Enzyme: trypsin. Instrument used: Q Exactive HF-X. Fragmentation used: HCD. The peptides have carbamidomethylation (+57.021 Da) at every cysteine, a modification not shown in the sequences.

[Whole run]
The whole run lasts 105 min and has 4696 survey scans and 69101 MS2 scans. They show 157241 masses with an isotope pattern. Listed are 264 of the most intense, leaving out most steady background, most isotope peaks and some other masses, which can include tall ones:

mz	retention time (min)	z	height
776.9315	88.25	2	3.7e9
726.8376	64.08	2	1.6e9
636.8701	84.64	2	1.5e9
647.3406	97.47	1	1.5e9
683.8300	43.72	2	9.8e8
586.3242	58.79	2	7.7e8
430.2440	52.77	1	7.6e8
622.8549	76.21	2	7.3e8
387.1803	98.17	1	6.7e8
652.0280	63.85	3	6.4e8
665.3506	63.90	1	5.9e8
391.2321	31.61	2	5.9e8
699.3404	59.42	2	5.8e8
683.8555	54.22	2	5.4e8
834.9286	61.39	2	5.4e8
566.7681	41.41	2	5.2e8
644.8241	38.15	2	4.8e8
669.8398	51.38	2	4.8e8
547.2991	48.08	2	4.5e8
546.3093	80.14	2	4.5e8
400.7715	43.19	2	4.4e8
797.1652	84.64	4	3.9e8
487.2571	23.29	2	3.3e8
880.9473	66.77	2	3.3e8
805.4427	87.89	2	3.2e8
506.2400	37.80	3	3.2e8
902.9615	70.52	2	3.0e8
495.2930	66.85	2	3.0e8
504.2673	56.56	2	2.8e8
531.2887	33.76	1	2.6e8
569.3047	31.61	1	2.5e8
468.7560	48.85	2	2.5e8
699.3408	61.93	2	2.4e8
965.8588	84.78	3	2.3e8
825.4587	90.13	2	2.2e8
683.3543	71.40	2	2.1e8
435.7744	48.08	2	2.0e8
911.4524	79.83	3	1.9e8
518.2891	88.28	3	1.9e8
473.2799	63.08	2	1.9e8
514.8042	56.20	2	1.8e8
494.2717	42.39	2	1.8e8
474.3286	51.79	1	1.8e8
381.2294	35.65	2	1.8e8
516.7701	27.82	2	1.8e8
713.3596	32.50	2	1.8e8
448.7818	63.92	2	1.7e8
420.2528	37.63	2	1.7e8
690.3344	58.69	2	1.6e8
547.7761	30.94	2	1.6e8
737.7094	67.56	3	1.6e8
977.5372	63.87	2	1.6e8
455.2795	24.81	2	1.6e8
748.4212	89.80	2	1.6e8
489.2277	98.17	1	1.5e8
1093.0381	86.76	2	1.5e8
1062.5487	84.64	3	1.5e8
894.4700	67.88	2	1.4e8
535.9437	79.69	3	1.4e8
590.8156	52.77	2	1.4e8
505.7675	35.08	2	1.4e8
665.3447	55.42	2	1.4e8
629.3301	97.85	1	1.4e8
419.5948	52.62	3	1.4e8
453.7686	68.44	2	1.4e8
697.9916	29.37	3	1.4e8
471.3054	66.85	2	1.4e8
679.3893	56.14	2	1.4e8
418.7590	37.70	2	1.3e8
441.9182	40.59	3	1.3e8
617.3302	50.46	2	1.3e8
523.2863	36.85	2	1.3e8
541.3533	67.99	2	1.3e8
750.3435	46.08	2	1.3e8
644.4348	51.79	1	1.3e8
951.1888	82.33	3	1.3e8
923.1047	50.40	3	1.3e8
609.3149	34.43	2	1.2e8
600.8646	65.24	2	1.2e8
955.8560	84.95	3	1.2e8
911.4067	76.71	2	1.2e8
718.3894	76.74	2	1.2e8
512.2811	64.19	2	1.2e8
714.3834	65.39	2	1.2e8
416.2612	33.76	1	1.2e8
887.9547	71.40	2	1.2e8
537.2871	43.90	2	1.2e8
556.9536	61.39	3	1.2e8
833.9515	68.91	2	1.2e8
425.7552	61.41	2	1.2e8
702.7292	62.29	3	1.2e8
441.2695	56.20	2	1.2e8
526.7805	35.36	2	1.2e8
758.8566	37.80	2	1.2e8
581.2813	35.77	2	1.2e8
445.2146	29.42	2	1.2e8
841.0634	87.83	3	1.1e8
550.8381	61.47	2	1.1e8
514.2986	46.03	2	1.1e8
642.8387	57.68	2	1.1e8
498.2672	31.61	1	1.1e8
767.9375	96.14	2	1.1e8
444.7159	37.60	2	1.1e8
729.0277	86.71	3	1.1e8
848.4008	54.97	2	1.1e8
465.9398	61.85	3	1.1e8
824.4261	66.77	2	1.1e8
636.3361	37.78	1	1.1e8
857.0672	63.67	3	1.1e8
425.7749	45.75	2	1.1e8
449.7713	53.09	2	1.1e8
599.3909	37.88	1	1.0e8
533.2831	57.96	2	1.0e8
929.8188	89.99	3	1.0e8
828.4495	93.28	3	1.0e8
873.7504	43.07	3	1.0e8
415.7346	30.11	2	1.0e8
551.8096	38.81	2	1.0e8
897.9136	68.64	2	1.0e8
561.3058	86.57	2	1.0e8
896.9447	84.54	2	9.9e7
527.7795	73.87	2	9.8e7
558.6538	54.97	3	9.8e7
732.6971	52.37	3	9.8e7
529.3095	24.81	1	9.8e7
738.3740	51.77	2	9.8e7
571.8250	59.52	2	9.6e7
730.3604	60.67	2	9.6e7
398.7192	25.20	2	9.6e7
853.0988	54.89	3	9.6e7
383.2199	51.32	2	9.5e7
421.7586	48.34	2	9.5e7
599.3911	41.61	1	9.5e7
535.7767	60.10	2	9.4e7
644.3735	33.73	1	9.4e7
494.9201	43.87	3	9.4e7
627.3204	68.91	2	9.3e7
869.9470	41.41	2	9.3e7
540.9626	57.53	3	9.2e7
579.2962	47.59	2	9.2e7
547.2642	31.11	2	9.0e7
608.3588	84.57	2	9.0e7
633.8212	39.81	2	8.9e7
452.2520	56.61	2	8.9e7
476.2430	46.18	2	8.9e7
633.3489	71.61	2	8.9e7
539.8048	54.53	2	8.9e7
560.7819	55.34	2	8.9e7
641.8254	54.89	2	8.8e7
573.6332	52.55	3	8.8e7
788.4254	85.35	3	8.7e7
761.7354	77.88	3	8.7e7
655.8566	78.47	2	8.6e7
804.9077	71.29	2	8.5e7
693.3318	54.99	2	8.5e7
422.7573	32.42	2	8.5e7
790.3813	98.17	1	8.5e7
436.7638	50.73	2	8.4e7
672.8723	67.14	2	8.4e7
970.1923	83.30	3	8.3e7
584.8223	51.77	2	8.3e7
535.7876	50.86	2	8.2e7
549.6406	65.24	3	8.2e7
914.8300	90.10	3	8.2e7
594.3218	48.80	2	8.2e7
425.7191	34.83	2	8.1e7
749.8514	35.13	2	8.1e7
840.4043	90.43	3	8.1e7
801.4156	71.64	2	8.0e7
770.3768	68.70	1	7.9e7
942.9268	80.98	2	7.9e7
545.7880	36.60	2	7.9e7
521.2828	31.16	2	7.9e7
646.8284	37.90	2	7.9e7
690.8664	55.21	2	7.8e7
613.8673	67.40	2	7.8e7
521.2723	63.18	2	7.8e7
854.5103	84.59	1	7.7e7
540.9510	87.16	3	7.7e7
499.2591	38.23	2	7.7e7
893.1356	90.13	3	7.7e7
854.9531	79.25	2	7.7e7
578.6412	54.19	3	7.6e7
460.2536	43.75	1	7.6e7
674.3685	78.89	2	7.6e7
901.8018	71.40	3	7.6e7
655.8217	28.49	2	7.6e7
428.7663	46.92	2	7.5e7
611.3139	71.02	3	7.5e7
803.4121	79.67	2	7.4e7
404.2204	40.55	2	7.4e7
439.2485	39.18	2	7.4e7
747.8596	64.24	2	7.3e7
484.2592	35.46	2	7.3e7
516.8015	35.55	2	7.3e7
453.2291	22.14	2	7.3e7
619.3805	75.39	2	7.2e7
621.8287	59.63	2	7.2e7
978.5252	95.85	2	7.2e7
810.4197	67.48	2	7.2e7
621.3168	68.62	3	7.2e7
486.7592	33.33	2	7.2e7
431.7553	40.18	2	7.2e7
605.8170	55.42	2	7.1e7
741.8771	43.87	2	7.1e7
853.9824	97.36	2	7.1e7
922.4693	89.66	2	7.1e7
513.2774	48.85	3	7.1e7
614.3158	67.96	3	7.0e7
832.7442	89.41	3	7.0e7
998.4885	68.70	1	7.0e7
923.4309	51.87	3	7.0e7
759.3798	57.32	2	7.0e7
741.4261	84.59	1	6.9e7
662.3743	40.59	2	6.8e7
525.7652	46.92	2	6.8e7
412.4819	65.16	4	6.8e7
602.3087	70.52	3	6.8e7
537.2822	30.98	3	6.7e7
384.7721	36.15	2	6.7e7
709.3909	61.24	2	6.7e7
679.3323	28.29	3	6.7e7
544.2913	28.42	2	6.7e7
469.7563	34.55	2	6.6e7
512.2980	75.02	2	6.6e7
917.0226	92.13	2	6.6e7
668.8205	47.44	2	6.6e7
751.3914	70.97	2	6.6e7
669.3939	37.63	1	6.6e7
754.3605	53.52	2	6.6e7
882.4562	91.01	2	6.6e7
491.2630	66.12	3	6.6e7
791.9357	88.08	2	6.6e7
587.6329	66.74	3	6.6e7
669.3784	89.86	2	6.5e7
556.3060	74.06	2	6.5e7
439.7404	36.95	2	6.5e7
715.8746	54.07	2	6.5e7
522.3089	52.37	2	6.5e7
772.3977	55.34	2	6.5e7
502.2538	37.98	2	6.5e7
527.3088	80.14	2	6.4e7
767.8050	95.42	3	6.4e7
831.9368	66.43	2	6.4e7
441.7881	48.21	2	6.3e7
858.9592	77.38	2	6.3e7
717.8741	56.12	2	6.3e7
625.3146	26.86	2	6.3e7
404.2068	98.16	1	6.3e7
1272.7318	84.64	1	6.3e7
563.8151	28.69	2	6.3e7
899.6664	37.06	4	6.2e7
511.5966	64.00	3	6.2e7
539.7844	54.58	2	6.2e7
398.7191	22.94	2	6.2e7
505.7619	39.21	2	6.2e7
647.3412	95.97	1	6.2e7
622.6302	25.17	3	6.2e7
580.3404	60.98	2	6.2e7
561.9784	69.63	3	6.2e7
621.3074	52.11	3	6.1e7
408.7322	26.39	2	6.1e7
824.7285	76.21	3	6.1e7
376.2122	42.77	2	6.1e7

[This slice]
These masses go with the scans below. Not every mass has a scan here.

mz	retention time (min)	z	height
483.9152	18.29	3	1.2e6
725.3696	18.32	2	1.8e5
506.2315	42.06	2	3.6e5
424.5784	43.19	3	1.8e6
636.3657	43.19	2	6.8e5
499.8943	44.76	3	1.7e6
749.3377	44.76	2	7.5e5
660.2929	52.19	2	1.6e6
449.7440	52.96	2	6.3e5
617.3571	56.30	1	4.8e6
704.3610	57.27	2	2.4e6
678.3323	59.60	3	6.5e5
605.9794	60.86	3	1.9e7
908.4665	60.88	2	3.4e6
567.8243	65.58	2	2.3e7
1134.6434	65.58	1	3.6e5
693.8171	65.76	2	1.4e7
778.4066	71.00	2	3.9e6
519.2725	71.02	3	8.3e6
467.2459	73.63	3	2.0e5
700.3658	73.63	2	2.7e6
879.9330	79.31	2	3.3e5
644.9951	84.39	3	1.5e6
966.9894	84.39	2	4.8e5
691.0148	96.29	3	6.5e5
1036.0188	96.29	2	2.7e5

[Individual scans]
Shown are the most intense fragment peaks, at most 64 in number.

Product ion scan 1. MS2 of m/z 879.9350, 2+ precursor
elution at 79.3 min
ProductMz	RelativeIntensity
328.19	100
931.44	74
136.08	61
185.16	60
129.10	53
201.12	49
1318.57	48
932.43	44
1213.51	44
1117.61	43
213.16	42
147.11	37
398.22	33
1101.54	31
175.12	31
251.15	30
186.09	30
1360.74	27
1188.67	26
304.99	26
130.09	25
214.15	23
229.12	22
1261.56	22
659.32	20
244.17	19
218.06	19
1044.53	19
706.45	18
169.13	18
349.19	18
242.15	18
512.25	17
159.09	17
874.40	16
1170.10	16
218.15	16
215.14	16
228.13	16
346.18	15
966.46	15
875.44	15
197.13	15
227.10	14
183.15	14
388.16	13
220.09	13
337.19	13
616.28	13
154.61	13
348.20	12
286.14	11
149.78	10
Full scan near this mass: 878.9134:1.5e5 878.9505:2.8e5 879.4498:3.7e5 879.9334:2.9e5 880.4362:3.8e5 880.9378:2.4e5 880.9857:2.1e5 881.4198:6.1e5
Interpreted peaks: y1 +K = 147.11, y2 +A = 218.15, y3 +M = 349.19, y4 +Y = 512.25, y5 +F = 659.32, y8 +GSA = 874.40, y9 +G = 931.44, y11 +GI = 1101.54, y12 +C = 1261.56, y13 +G = 1318.57, b2 +VL = 213.16, b3 +D = 328.19, y1-H2O = 129.10, y1-NH3 = 130.09, y2-NH3 = 201.12, a2 = 185.16, internal GC = 218.06, internal GIG = 228.13, internal LD = 229.12, internal DIG = 286.14, internal IGCG = 388.16, immonium Y = 136.08
First choice: VLDIGCGIGGSAFYMAK
Estimated confidence: high, 99%
Runners-up: none

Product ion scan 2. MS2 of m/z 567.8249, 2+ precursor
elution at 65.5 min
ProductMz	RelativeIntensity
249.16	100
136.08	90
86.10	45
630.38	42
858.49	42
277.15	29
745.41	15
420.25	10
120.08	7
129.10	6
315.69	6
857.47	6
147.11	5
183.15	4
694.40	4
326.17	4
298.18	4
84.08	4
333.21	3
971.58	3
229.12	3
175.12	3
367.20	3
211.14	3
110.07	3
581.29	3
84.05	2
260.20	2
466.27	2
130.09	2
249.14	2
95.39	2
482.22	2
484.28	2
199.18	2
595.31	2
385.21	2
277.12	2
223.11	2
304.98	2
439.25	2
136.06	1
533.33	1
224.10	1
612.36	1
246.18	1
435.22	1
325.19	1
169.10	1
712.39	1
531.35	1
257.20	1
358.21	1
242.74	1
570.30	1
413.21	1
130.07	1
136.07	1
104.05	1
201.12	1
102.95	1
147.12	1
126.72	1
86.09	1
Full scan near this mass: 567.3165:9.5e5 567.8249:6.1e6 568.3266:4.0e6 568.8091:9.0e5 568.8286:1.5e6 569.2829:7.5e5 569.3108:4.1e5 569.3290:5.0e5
Interpreted peaks: y1 +K = 147.11, y2 +V = 246.18, y3 +S = 333.21, y4 +S = 420.25, y5 +I = 533.33, y6 +P = 630.38, y6(2+) = 315.69, y7 +D = 745.41, y8 +I = 858.49, y9 +I = 971.58, b2 +YI = 277.15, y1-H2O = 129.10, y1-NH3 = 130.09, a2 = 249.16, internal PI-CO = 183.15, internal IS = 201.12, internal PI = 211.14, internal ID = 229.12, internal PIS = 298.18, internal IDP = 326.17, internal PISS = 385.21, internal DPIS = 413.21, internal IIDP = 439.25, internal PISSV = 484.28, immonium K-NH3 = 84.08, immonium L/I = 86.10, immonium Y = 136.08
First choice: YIIDPISSVK
Estimated confidence: high, 99%
Runners-up: none

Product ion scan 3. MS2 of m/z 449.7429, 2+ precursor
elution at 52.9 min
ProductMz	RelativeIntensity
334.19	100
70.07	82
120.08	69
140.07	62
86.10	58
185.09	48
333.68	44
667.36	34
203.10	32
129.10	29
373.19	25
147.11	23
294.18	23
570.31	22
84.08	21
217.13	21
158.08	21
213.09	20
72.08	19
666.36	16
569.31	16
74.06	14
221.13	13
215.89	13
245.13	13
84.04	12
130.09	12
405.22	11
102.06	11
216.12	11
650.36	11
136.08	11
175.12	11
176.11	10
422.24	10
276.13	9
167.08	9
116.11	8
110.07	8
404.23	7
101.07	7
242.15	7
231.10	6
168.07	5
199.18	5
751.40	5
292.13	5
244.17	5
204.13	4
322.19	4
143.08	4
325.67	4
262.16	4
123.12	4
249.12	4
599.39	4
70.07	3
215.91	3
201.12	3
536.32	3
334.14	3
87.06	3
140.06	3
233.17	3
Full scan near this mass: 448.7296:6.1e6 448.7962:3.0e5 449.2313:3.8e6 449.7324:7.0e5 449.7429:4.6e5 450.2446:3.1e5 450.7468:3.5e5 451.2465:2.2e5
Interpreted peaks: y1 +R = 175.12, y2 +F = 322.19, y4 +TI = 536.32, y5 +N = 650.36, y6 +T = 751.40, b2 +FT = 249.12, a2 = 221.13, immonium T = 74.06, immonium L/I = 86.10, immonium N = 87.06, immonium F = 120.08
First choice: FTNTIFR
Estimated confidence: medium, 65%
Runners-up: none

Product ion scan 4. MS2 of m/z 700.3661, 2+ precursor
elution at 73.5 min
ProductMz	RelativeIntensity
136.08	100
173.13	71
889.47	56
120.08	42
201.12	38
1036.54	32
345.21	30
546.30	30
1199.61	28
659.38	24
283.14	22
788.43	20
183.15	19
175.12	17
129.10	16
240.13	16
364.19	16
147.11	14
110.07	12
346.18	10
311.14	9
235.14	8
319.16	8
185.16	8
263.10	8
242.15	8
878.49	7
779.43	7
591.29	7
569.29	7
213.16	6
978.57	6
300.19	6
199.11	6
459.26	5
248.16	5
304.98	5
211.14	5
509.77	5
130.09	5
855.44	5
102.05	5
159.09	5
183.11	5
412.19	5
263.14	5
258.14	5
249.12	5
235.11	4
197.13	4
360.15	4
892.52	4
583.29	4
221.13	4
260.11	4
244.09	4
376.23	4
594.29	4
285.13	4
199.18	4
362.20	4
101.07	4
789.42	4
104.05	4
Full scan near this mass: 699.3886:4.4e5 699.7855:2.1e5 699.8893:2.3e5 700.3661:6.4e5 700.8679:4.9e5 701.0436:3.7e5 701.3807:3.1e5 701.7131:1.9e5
Interpreted peaks: y1 +R = 175.12, y3 +GN = 346.18, y4 +L = 459.26, y5 +S = 546.30, y6 +I = 659.38, y7 +E = 788.43, y8 +T = 889.47, y9 +F = 1036.54, y10 +Y = 1199.61, b2 +SI = 201.12, b3 +Y = 364.19, y9-H2O(2+) = 509.77, y10-H2O(2+) = 591.29, b2-H2O = 183.11, b5-H2O = 594.29, a2 = 173.13, internal FT-CO = 221.13, internal SLG-H2O = 240.13, internal FT = 249.12, internal SLG = 258.14, internal YF-CO = 283.14, internal YF = 311.14, internal YFT = 412.19, immonium E = 102.05, immonium F = 120.08, immonium Y = 136.08
First choice: SIYFTEISLGNR
Estimated confidence: high, 99%
Runners-up: none

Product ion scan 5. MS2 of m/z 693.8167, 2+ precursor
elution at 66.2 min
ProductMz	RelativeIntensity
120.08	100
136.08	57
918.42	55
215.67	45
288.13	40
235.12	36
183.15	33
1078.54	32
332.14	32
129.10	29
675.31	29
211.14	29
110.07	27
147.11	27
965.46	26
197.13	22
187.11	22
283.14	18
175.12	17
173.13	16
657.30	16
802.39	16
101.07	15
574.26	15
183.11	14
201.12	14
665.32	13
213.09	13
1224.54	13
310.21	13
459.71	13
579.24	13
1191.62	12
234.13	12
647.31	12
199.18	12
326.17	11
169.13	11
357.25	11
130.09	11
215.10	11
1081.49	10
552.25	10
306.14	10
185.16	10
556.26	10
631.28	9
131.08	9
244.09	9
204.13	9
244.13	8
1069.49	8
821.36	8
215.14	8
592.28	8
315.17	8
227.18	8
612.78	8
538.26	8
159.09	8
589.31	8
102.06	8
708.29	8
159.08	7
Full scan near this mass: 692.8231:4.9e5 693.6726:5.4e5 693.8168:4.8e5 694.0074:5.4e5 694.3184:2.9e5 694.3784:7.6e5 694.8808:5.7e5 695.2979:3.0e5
Interpreted peaks: y1 +K = 147.11, y5 = 579.24, y6 +E = 708.29, y7 +L = 821.36, y8 +P = 918.42, y8(2+) = 459.71, y9 +Y = 1081.49, b2 +GT = 159.08, b3 +F = 306.14, y1-H2O = 129.10, y1-NH3 = 130.09, b3-H2O = 288.13, a2 = 131.08, immonium E = 102.06, immonium F = 120.08, immonium Y = 136.08
First choice: GTFYPLEGMDEK
Estimated confidence: high, 98%
Runners-up: none

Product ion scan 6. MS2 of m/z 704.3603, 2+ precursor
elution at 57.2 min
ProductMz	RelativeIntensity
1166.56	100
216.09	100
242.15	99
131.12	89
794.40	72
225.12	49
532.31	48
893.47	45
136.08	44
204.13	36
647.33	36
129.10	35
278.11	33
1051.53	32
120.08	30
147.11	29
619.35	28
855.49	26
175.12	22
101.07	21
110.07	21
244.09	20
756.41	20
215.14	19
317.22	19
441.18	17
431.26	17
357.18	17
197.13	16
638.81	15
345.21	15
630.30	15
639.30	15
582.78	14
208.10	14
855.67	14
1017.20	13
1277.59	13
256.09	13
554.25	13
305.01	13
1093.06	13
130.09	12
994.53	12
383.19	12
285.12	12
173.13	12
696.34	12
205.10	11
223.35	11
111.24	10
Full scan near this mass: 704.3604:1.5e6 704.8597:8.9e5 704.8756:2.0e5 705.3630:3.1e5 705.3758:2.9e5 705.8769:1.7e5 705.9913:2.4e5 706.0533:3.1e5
Interpreted peaks: y1 +K = 147.11, y2 +G = 204.13, y3 +L = 317.22, y4 +N = 431.26, y5 +T = 532.31, y6 +D = 647.33, y7 +F = 794.40, y8 +V = 893.47, y10 +GT = 1051.53, y11 +D = 1166.56, b2 +LQ = 242.15, b3 +D = 357.18, y1-H2O = 129.10, y1-NH3 = 130.09, y6-NH3 = 630.30, y12-NH3 = 1277.59, y12-H2O(2+) = 638.81, y12-NH3(2+) = 639.30, b2-NH3 = 225.12, internal QD = 244.09, immonium Q = 101.07, immonium F = 120.08
First choice: LQDGTVFDTNLGK
Estimated confidence: high, 99%
Runners-up: none

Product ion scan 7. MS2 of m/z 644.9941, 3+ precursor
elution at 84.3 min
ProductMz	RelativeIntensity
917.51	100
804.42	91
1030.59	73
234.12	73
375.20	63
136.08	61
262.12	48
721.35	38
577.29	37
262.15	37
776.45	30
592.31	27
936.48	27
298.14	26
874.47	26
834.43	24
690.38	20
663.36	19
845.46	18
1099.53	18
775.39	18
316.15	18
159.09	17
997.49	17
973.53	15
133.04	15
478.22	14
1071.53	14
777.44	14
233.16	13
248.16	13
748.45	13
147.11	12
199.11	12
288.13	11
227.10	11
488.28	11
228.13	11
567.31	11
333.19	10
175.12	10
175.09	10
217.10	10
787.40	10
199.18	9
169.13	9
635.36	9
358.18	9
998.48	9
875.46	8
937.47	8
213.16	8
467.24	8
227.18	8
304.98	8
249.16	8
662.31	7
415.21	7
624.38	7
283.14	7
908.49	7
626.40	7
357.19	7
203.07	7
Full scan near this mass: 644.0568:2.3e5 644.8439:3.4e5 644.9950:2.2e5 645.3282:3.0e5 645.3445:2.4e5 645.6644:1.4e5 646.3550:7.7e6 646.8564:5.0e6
Interpreted peaks: y1 +K = 147.11, y2 +T = 248.16, y5 +GTW = 592.31, y6 +E = 721.35, y7 +L = 834.43, y8 +Y = 997.49, b3 +YFR = 467.24, b3(2+) = 234.12, b5 +PV = 663.36, b6 +L = 776.45, b7 +C = 936.48, b8 +Y = 1099.53, a2 = 283.14, a5 = 635.36, a6 = 748.45, immonium C(cam) = 133.04, immonium Y = 136.08, immonium W = 159.09
First choice: YFRPVLCYLEGTWTK
Estimated confidence: high, 99%
Runners-up: none

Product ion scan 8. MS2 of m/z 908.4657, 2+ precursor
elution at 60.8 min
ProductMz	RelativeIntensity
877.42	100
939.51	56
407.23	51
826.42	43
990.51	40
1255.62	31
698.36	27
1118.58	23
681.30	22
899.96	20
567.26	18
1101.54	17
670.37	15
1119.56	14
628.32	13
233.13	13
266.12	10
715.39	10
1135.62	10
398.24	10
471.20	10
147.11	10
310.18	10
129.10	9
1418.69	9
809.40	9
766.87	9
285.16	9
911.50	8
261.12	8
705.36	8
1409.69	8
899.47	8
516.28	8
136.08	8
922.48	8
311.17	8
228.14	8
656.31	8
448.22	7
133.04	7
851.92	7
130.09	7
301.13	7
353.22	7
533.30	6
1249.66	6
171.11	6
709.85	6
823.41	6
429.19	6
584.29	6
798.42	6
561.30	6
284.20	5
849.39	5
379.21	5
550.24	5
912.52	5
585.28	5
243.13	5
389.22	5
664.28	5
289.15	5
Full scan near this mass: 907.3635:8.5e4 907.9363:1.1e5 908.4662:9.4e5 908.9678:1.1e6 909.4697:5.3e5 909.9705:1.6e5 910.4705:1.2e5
Interpreted peaks: y1 +K = 147.11, y2 +Y = 310.18, y3 +P = 407.23, y4 +C = 567.26, y5 +N = 681.30, y7 +PV = 877.42, y8 +L = 990.51, y10 +HQ = 1255.62, y10(2+) = 628.32, y11 +Y = 1418.69, y11(2+) = 709.85, y12(2+) +N = 766.87, y13(2+) +L = 823.41, y14(2+) +G = 851.92, b2 +LG = 171.11, b3 +L = 284.20, b4 +N = 398.24, b5 +Y = 561.30, b6 +H = 698.36, b7 +Q = 826.42, b8 +L = 939.51, b10 +PV = 1135.62, b11 +N = 1249.66, b12 +C = 1409.69, b12(2+) = 705.36, y1-H2O = 129.10, y1-NH3 = 130.09, y3-H2O = 389.22, y5-NH3 = 664.28, y9-NH3 = 1101.54, b7-NH3 = 809.40, b8-NH3 = 922.48, a5 = 533.30, a6 = 670.37, a7 = 798.42, parent-NH3(2+) = 899.96, internal LN = 228.14, internal PY-CO = 233.13, internal PY = 261.12, internal HQ = 266.12, internal GLN = 285.16, internal YH = 301.13, internal PVN = 311.17, internal HQL = 379.21, internal YHQ = 429.19, internal GLNY = 448.22, internal PVNC = 471.20, immonium C(cam) = 133.04, immonium Y = 136.08
First choice: LGLNYHQLPVNCPYK
Estimated confidence: high, 99%
Runners-up: none

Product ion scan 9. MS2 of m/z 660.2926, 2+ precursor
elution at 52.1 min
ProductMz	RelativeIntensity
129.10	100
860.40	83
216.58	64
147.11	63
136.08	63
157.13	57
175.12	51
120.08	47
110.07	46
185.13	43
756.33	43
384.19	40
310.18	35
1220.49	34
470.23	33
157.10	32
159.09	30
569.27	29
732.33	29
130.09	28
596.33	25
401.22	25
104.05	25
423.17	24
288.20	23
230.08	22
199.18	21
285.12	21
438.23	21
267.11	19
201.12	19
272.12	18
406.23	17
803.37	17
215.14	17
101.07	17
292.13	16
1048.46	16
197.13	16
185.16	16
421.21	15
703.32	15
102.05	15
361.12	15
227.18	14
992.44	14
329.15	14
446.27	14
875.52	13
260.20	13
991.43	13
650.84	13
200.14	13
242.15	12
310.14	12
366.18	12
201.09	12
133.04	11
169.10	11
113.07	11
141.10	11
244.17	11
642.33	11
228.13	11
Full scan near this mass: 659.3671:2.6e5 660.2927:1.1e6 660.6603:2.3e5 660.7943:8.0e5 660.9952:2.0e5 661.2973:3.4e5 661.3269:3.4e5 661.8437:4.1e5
Interpreted peaks: y1 +K = 147.11, y2 +Y = 310.18, y3 +Q = 438.23, y4 +M = 569.27, y5 +Y = 732.33, y6 +A = 803.37, y7 +G = 860.40, y8 +M = 991.43, y9 +G = 1048.46, y11 +GD = 1220.49, b2 +VG = 157.10, b3 +D = 272.12, b4 +G = 329.15, y1-NH3 = 130.09, y3-NH3 = 421.21, a2 = 129.10, internal GDG = 230.08, internal GAY = 292.13, internal GDGM = 361.12, internal YMQ = 423.17, immonium Q = 101.07, immonium M = 104.05, immonium Y = 136.08, y8 isotope = 992.44
First choice: VGDGMGAYMQYK
Estimated confidence: high, 99%
Runners-up: none

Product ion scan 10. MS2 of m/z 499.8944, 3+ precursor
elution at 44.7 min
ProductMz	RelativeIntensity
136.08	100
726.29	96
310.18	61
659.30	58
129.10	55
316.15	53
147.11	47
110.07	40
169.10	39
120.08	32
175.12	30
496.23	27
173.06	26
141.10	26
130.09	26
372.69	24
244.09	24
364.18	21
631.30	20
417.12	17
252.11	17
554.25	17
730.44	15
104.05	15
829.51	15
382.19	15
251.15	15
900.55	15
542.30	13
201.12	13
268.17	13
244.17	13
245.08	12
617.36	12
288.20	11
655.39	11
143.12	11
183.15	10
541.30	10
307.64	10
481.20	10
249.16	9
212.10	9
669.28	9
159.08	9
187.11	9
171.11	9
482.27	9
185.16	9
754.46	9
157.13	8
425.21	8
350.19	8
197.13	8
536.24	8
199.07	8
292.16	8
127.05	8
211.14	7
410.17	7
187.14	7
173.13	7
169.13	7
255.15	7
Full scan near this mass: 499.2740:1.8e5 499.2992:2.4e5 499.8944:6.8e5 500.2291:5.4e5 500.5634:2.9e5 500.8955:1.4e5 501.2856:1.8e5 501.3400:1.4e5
Interpreted peaks: y1 +K = 147.11, y2 +Y = 310.18, y3 +D = 425.21, y4 +E = 554.25, y5 +D = 669.28, y6 +G = 726.29, b3 +MLH = 382.19, b4 +N = 496.23, b5 +Y = 659.30, y1-H2O = 129.10, y1-NH3 = 130.09, y4-H2O = 536.24, b3-H2O = 364.18, a5 = 631.30, internal IG-CO = 143.12, internal IG = 171.11, internal GD = 173.06, internal DE = 245.08, internal LH = 251.15, internal HN = 252.11, internal GDED = 417.12, immonium M = 104.05, immonium H = 110.07, immonium Y = 136.08
First choice: MLHNYIGDEDYK
Estimated confidence: high, 99%
Runners-up: none

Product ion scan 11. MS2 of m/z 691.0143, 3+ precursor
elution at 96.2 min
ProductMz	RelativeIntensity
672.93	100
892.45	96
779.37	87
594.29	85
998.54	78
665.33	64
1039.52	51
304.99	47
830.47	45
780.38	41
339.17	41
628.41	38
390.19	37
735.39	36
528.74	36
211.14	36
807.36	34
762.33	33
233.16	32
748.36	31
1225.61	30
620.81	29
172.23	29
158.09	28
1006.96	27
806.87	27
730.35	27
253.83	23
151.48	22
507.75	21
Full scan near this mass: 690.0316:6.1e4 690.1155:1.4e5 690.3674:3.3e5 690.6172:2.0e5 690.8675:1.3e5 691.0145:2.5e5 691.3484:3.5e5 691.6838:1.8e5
Interpreted peaks: y4 = 390.19, y6 +GF = 594.29, y7 +A = 665.33, y8 +N = 779.37, y9 +L = 892.45, y10 +F = 1039.52, b7 = 748.36, y8-NH3 = 762.33, b3-NH3 = 339.17, b7-H2O = 730.35
First choice: QNLASSFVNAFLNAGFGADK
Estimated confidence: fairly high, 90%
Runners-up: none

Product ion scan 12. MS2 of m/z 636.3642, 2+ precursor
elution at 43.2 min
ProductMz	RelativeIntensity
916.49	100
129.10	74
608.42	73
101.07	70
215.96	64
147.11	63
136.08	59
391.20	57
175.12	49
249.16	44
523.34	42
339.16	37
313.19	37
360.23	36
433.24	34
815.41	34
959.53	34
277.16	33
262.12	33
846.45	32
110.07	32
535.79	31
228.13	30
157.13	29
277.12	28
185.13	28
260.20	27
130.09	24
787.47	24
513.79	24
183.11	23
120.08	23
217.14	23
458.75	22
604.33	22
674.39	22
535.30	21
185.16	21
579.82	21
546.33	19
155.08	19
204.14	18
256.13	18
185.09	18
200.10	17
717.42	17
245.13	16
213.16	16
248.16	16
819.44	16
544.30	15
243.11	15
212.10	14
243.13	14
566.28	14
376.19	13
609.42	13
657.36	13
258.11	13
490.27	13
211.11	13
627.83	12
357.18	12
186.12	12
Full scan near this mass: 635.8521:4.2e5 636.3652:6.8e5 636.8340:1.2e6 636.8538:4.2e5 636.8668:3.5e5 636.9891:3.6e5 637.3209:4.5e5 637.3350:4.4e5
Interpreted peaks: y1 +K = 147.11, y5 = 604.33, y6 +L = 717.42, y7 +E = 846.45, y8 +L = 959.53, y9(2+) +Q = 544.30, y10(2+) +A = 579.82, b2 +IA = 185.13, b3 +Q = 313.19, y1-H2O = 129.10, y1-NH3 = 130.09, y9-H2O(2+) = 535.30, y9-NH3(2+) = 535.79, a2 = 157.13, immonium Q = 101.07
First choice: IAQLELAEKEK
Estimated confidence: high, 99%
Runners-up: none
Further peaks fit a co-eluting peptide: LNQEIQIGQTK (2+, m/z 636.35): b2 = 228.13, y2 = 248.16, y4 = 433.24, y5 = 546.33, y6 = 674.39, y7 = 787.47

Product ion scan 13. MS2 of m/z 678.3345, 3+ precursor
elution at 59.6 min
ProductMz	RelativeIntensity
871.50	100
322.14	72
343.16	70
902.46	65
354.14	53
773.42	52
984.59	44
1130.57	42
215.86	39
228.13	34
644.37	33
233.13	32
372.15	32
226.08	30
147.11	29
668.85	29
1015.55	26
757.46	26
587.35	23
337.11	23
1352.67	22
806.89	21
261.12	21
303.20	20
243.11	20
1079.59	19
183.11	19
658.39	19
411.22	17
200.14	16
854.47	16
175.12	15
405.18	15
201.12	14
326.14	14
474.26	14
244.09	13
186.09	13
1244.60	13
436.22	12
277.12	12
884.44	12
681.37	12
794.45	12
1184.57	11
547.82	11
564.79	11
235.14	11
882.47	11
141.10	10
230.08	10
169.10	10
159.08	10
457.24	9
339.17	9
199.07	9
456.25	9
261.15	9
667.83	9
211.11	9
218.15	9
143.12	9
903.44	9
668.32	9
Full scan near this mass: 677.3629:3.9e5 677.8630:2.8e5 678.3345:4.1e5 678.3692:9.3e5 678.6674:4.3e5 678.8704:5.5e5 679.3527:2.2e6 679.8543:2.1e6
Interpreted peaks: y1 +K = 147.11, y4 +GTM = 436.22, y11 = 1184.57, y13 +PA = 1352.67, y15(2+) +PY = 806.89, b2 +TG = 159.08, b3 +Y = 322.14, y2-NH3 = 261.12, y13-H2O(2+) = 667.83, y13-NH3(2+) = 668.32
First choice: TGYVPYPAGGLSYRN(deam)GTMK
Estimated confidence: low, 55%
Runners-up: none

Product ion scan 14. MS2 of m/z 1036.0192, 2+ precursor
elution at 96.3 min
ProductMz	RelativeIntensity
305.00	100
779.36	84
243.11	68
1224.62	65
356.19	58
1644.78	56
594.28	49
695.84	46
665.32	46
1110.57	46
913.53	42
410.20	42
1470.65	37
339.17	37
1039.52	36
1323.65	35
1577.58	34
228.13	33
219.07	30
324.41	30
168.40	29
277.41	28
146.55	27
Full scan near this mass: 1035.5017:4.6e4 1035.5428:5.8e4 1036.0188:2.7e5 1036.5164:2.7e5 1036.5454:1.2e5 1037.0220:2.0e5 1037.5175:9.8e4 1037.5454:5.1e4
The same neutral mass as scan 11, in a different charge state and at about the same time. Shared peaks include scan 11's y6, y7, y8 and y10.
Interpreted peaks: y6 = 594.28, y7 +A = 665.32, y8 +N = 779.36, y10 +FL = 1039.52, y11 +A = 1110.57, y12 +N = 1224.62, y13 +V = 1323.65, y16 +SSF = 1644.78, b2 +QN = 243.11, b3 +L = 356.19, b3-NH3 = 339.17, b4-NH3 = 410.20, internal NL = 228.13
First choice: QNLASSFVNAFLNAGFGADK
Estimated confidence: high, 99%
Runners-up: none

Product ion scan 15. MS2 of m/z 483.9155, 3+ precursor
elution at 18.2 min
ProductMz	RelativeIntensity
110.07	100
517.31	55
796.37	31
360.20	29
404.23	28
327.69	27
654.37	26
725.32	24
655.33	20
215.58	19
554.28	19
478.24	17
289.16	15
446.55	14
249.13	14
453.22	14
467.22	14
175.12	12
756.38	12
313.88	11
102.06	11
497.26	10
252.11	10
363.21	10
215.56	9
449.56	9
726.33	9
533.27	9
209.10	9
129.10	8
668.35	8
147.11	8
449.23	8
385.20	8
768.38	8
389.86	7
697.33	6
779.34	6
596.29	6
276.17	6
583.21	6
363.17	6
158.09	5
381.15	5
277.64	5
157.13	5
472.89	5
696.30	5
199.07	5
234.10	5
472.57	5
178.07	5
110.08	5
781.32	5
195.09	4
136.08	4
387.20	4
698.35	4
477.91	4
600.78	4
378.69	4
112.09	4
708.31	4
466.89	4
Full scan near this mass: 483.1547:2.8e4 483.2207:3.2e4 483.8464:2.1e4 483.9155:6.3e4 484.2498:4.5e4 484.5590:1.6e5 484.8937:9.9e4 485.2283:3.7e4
Interpreted peaks: y1 +R = 175.12, y2 +T = 276.17, y3 +Q = 404.23, y4 +L = 517.31, y5 +H = 654.37, y5(2+) = 327.69, y6(2+) +A = 363.21, y9(2+) +PNE = 533.27, y11(2+) +NR = 668.35, b3 +NNR = 385.20, b5 +PN = 596.29, b7 +EA = 796.37, b8(2+) +H = 467.22, y1-NH3 = 158.09, y3-NH3 = 387.20, b6-NH3 = 708.31, b7-NH3 = 779.34, a7 = 768.38, parent-H2O(3+) = 477.91, parent-NH3(3+) = 478.24, internal AH = 209.10, immonium E = 102.06, immonium H = 110.07, immonium R-NH3 = 112.09
First choice: NNRPNEAHLQTR
Estimated confidence: high, 99%
Runners-up: none
Further peaks fit a co-eluting peptide: GGHEDSLTTGHAGGR (3+, m/z 484.56): b3 = 252.11, y3 = 289.16, y4 = 360.20, b4 = 381.15, y5 = 497.26, y6 = 554.28, b6 = 583.21, y7 = 655.33, b7 = 696.30, y8 = 756.38

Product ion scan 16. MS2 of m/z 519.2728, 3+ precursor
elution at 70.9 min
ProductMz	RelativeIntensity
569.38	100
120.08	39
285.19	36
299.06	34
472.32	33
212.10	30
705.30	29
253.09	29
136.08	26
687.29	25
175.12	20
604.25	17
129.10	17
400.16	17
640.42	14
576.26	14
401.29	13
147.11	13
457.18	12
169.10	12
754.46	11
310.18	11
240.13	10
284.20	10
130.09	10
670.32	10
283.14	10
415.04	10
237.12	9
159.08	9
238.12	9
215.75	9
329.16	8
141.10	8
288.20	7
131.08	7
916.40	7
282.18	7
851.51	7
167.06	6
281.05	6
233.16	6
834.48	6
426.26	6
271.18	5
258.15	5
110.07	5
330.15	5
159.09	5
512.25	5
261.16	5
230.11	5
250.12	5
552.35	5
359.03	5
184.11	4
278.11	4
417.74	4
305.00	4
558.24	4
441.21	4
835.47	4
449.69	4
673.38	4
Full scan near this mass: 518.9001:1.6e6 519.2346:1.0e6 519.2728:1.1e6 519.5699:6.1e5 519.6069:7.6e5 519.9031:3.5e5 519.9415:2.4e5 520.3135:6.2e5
Interpreted peaks: y1 +R = 175.12, y2 +L = 288.20, y3 +I = 401.29, y4 +A = 472.32, y5 +P = 569.38, y5(2+) = 285.19, y6 +A = 640.42, y7 +N = 754.46, y8 +P = 851.51, y8(2+) = 426.26, b2 +DH = 253.09, b3 +F = 400.16, b4 +G = 457.18, b5 +F = 604.25, b6 +T = 705.30, b8 +PN = 916.40, y2-NH3 = 271.18, y5-NH3 = 552.35, y8-NH3 = 834.48, y8-NH3(2+) = 417.74, b6-H2O = 687.29, b8-H2O(2+) = 449.69, a5 = 576.26, internal AP-CO = 141.10, internal AP = 169.10, internal PN-CO = 184.11, internal PN = 212.10, internal APA = 240.13, internal PAI = 282.18, internal PNA = 283.14, immonium H = 110.07, immonium F = 120.08
First choice: DHFGFTPNAPAILR
Estimated confidence: high, 99%
Runners-up: none

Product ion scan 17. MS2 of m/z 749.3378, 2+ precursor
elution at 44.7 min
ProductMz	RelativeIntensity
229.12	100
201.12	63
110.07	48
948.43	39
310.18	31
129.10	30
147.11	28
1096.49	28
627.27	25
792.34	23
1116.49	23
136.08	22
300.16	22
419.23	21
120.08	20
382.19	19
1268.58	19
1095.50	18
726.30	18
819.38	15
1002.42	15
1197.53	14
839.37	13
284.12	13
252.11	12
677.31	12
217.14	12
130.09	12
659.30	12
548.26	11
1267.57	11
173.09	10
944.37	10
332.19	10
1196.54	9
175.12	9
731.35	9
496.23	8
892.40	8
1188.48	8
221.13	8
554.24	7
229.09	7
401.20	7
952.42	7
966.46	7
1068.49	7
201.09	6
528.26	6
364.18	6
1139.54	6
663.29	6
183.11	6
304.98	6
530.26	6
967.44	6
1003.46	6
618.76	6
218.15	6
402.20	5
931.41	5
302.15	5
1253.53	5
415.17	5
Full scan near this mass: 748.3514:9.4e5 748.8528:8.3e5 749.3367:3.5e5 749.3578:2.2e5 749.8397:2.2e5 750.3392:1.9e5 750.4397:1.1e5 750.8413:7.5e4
The same neutral mass as scan 10, in a different charge state and at about the same time. The peaks in common include that scan's b3, b4, b5, y1, y2, y4 and y6.
Interpreted peaks: y1 +K = 147.11, y2 +Y = 310.18, y4 +ED = 554.24, y6 +GD = 726.30, y7 +I = 839.37, y8 +Y = 1002.42, y9 +N = 1116.49, y10 +H = 1253.53, y10(2+) = 627.27, b3 +MLH = 382.19, b4 +N = 496.23, b5 +Y = 659.30, b10 = 1188.48, y1-H2O = 129.10, y1-NH3 = 130.09, y10-NH3(2+) = 618.76, b3-H2O = 364.18, a2 = 217.14, internal HNY = 415.17, internal LHNY = 528.26, immonium H = 110.07, immonium Y = 136.08
First choice: MLHNYIGDEDYK
Estimated confidence: high, 99%
Runners-up: none

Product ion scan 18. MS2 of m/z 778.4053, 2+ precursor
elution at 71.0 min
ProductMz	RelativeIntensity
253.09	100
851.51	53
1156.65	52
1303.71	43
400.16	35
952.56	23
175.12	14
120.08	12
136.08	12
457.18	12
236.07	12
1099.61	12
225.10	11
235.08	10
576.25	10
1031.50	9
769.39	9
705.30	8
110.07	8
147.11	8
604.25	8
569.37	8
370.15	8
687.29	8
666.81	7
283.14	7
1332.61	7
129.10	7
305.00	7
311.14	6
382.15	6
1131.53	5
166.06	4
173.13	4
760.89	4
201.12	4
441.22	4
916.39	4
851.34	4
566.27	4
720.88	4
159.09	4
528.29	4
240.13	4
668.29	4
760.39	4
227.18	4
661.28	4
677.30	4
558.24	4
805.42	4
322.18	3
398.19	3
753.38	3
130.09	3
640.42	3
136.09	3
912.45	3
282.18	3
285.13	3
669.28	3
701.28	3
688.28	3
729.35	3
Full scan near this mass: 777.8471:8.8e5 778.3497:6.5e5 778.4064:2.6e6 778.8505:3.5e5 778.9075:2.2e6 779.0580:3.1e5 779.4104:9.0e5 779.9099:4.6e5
The same neutral mass as scan 16, at another charge and at about the same time. Shared peaks include that scan's b4, b5, b6, b8, y1, y5, y6 and y8.
Interpreted peaks: y1 +R = 175.12, y5 = 569.37, y6 +A = 640.42, y8 +PN = 851.51, y9 +T = 952.56, y10 +F = 1099.61, y11 +G = 1156.65, y12 +F = 1303.71, y13(2+) +H = 720.88, b2 +DH = 253.09, b3 +F = 400.16, b4 +G = 457.18, b5 +F = 604.25, b6 +T = 705.30, b8 +PN = 916.39, b2-H2O = 235.08, b3-H2O = 382.15, b6-H2O = 687.29, a2 = 225.10, a5 = 576.25, a6 = 677.30, parent-H2O(2+) = 769.39, internal IL = 227.18, internal APA = 240.13, internal HF = 285.13, immonium H = 110.07, immonium F = 120.08
First choice: DHFGFTPNAPAILR
Estimated confidence: high, 99%
Runners-up: none

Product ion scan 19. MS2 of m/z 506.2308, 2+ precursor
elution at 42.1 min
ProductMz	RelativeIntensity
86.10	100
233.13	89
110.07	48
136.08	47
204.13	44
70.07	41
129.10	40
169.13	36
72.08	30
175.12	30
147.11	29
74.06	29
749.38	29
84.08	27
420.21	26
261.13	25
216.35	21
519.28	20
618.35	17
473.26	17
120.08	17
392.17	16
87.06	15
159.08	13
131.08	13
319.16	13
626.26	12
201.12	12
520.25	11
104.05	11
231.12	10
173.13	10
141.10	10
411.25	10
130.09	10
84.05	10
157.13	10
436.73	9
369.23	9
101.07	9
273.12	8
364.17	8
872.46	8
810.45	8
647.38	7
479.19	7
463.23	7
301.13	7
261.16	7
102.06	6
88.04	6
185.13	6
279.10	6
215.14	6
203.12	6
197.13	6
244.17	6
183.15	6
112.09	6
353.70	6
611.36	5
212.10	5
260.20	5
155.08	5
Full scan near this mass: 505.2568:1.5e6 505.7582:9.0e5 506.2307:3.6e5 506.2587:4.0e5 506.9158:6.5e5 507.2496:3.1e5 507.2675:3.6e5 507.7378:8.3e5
Interpreted peaks: y1 +K = 147.11, y2 +G = 204.13, y3 +C = 364.17, y4 +D = 479.19, y5 +F = 626.26, b2 +TG = 159.08, b3 +N = 273.12, y1-H2O = 129.10, y1-NH3 = 130.09, a1 = 74.06, a2 = 131.08, immonium K-NH3 = 84.08, immonium L/I = 86.10, immonium N = 87.06, immonium D = 88.04, immonium F = 120.08
First choice: TGNLFDCGK
Estimated confidence: high, 99%
Runners-up: none

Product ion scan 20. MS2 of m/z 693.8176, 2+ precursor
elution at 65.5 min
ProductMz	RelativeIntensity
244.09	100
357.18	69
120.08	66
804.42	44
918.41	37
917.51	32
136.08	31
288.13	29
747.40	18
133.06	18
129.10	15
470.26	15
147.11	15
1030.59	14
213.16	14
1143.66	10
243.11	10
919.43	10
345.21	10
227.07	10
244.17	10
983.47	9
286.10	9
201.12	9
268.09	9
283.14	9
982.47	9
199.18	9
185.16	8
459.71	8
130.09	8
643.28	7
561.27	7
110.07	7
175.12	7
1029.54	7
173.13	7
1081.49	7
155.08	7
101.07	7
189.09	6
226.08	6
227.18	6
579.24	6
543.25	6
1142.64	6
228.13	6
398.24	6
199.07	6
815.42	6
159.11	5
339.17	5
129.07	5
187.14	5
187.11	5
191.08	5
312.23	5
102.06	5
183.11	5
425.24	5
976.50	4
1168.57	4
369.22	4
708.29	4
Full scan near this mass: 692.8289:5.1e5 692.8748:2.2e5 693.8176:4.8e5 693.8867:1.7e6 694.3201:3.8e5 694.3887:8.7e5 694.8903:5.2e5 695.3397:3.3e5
Same precursor as scan 5. The peaks in common include that scan's y1, y5, y6, y8, y8(2+) and y9.
Interpreted peaks: y1 +K = 147.11, y5 = 579.24, y6 +E = 708.29, y8 +PL = 918.41, y8(2+) = 459.71, y9 +Y = 1081.49, y1-H2O = 129.10, y1-NH3 = 130.09, b3-H2O = 288.13, internal PLEGMD = 643.28, immonium E = 102.06, immonium F = 120.08, immonium Y = 136.08
First choice: GTFYPLEGMDEK
Estimated confidence: fairly high, 90%
Runners-up: none

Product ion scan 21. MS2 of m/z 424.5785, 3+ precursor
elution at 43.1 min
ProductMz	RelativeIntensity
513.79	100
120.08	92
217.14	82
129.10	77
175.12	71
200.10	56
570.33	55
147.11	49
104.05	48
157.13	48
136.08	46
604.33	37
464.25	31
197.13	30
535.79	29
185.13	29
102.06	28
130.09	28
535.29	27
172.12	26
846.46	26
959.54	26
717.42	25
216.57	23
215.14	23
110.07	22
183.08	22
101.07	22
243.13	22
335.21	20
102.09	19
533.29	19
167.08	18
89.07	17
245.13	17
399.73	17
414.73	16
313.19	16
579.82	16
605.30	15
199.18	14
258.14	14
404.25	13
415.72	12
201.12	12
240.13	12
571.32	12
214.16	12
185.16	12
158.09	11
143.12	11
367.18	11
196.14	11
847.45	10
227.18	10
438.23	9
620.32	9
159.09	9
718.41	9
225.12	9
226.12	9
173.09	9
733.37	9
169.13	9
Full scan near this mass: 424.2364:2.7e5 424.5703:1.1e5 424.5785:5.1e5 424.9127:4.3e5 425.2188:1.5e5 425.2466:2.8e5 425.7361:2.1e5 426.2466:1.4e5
Same neutral mass as scan 12, in a different charge state and at about the same time. Recurring here: scan 12's b2, b3, y1, y5, y6, y7, y8 and y10(2+).
Interpreted peaks: y1 +K = 147.11, y3 +KE = 404.25, y4 +E = 533.29, y5 +A = 604.33, y6 +L = 717.42, y7 +E = 846.46, y8 +L = 959.54, y10(2+) +AQ = 579.82, b2 +IA = 185.13, b3 +Q = 313.19, y1-H2O = 129.10, y1-NH3 = 130.09, y2-H2O = 258.14, y7-H2O(2+) = 414.73, y9-H2O(2+) = 535.29, y9-NH3(2+) = 535.79, a2 = 157.13, immonium Q = 101.07, immonium E = 102.06
First choice: IAQLELAEKEK
Estimated confidence: high, 99%
Runners-up: none

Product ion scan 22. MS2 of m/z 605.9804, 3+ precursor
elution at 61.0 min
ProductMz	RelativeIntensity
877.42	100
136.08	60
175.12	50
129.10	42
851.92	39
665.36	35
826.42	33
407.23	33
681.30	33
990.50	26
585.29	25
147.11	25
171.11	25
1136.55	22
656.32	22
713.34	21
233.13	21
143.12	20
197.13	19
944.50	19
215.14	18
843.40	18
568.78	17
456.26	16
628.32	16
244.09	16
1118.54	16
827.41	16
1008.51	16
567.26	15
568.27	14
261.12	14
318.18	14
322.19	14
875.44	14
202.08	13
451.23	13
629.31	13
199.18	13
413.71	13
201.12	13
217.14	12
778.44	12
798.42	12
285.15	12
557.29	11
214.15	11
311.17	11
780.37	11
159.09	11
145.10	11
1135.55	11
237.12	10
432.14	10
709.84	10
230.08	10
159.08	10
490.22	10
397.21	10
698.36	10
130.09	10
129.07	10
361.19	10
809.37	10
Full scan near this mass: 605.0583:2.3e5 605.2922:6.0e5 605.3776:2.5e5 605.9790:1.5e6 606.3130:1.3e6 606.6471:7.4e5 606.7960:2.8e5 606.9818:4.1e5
Same neutral mass as scan 8, at another charge and at about the same time. The peaks in common include scan 8's y3, y4, y5, y7, y8, y10(2+), y11(2+) and y14(2+).
Interpreted peaks: y1 +K = 147.11, y3 +PY = 407.23, y4 +C = 567.26, y5 +N = 681.30, y6 +V = 780.37, y7 +P = 877.42, y8 +L = 990.50, y9 +Q = 1118.54, y10(2+) +H = 628.32, y11(2+) +Y = 709.84, y14(2+) +GLN = 851.92, b2 +LG = 171.11, b6 = 698.36, b7 +Q = 826.42, b7(2+) = 413.71, y1-H2O = 129.10, y1-NH3 = 130.09, y14-NH3(2+) = 843.40, b7-NH3 = 809.37, a2 = 143.12, a7 = 798.42, internal PV = 197.13, internal PY-CO = 233.13, internal PY = 261.12, internal GLN = 285.15, internal PVN = 311.17, immonium Y = 136.08
First choice: LGLNYHQLPVNCPYK
Estimated confidence: high, 99%
Runners-up: none

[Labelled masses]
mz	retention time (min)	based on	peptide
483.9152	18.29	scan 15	NNRPNEAHLQTR
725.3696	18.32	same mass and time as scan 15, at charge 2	NNRPNEAHLQTR
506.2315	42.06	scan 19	TGNLFDCGK
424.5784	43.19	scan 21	IAQLELAEKEK
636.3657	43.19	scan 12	IAQLELAEKEK
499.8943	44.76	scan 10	MLHNYIGDEDYK
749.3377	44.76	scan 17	MLHNYIGDEDYK
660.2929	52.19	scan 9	VGDGMGAYMQYK
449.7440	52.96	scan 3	FTNTIFR (uncertain)
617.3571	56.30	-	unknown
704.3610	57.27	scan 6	LQDGTVFDTNLGK
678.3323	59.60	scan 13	TGYVPYPAGGLSYRN(deam)GTMK (uncertain)
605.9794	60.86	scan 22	LGLNYHQLPVNCPYK
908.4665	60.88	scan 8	LGLNYHQLPVNCPYK
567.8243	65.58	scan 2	YIIDPISSVK
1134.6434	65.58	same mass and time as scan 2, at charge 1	YIIDPISSVK
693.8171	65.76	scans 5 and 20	GTFYPLEGMDEK
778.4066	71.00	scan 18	DHFGFTPNAPAILR
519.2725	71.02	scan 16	DHFGFTPNAPAILR
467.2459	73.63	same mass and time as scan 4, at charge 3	SIYFTEISLGNR
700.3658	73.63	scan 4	SIYFTEISLGNR
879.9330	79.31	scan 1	VLDIGCGIGGSAFYMAK
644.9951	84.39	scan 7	YFRPVLCYLEGTWTK
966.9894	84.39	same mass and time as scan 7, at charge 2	YFRPVLCYLEGTWTK
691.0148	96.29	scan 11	QNLASSFVNAFLNAGFGADK
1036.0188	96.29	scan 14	QNLASSFVNAFLNAGFGADK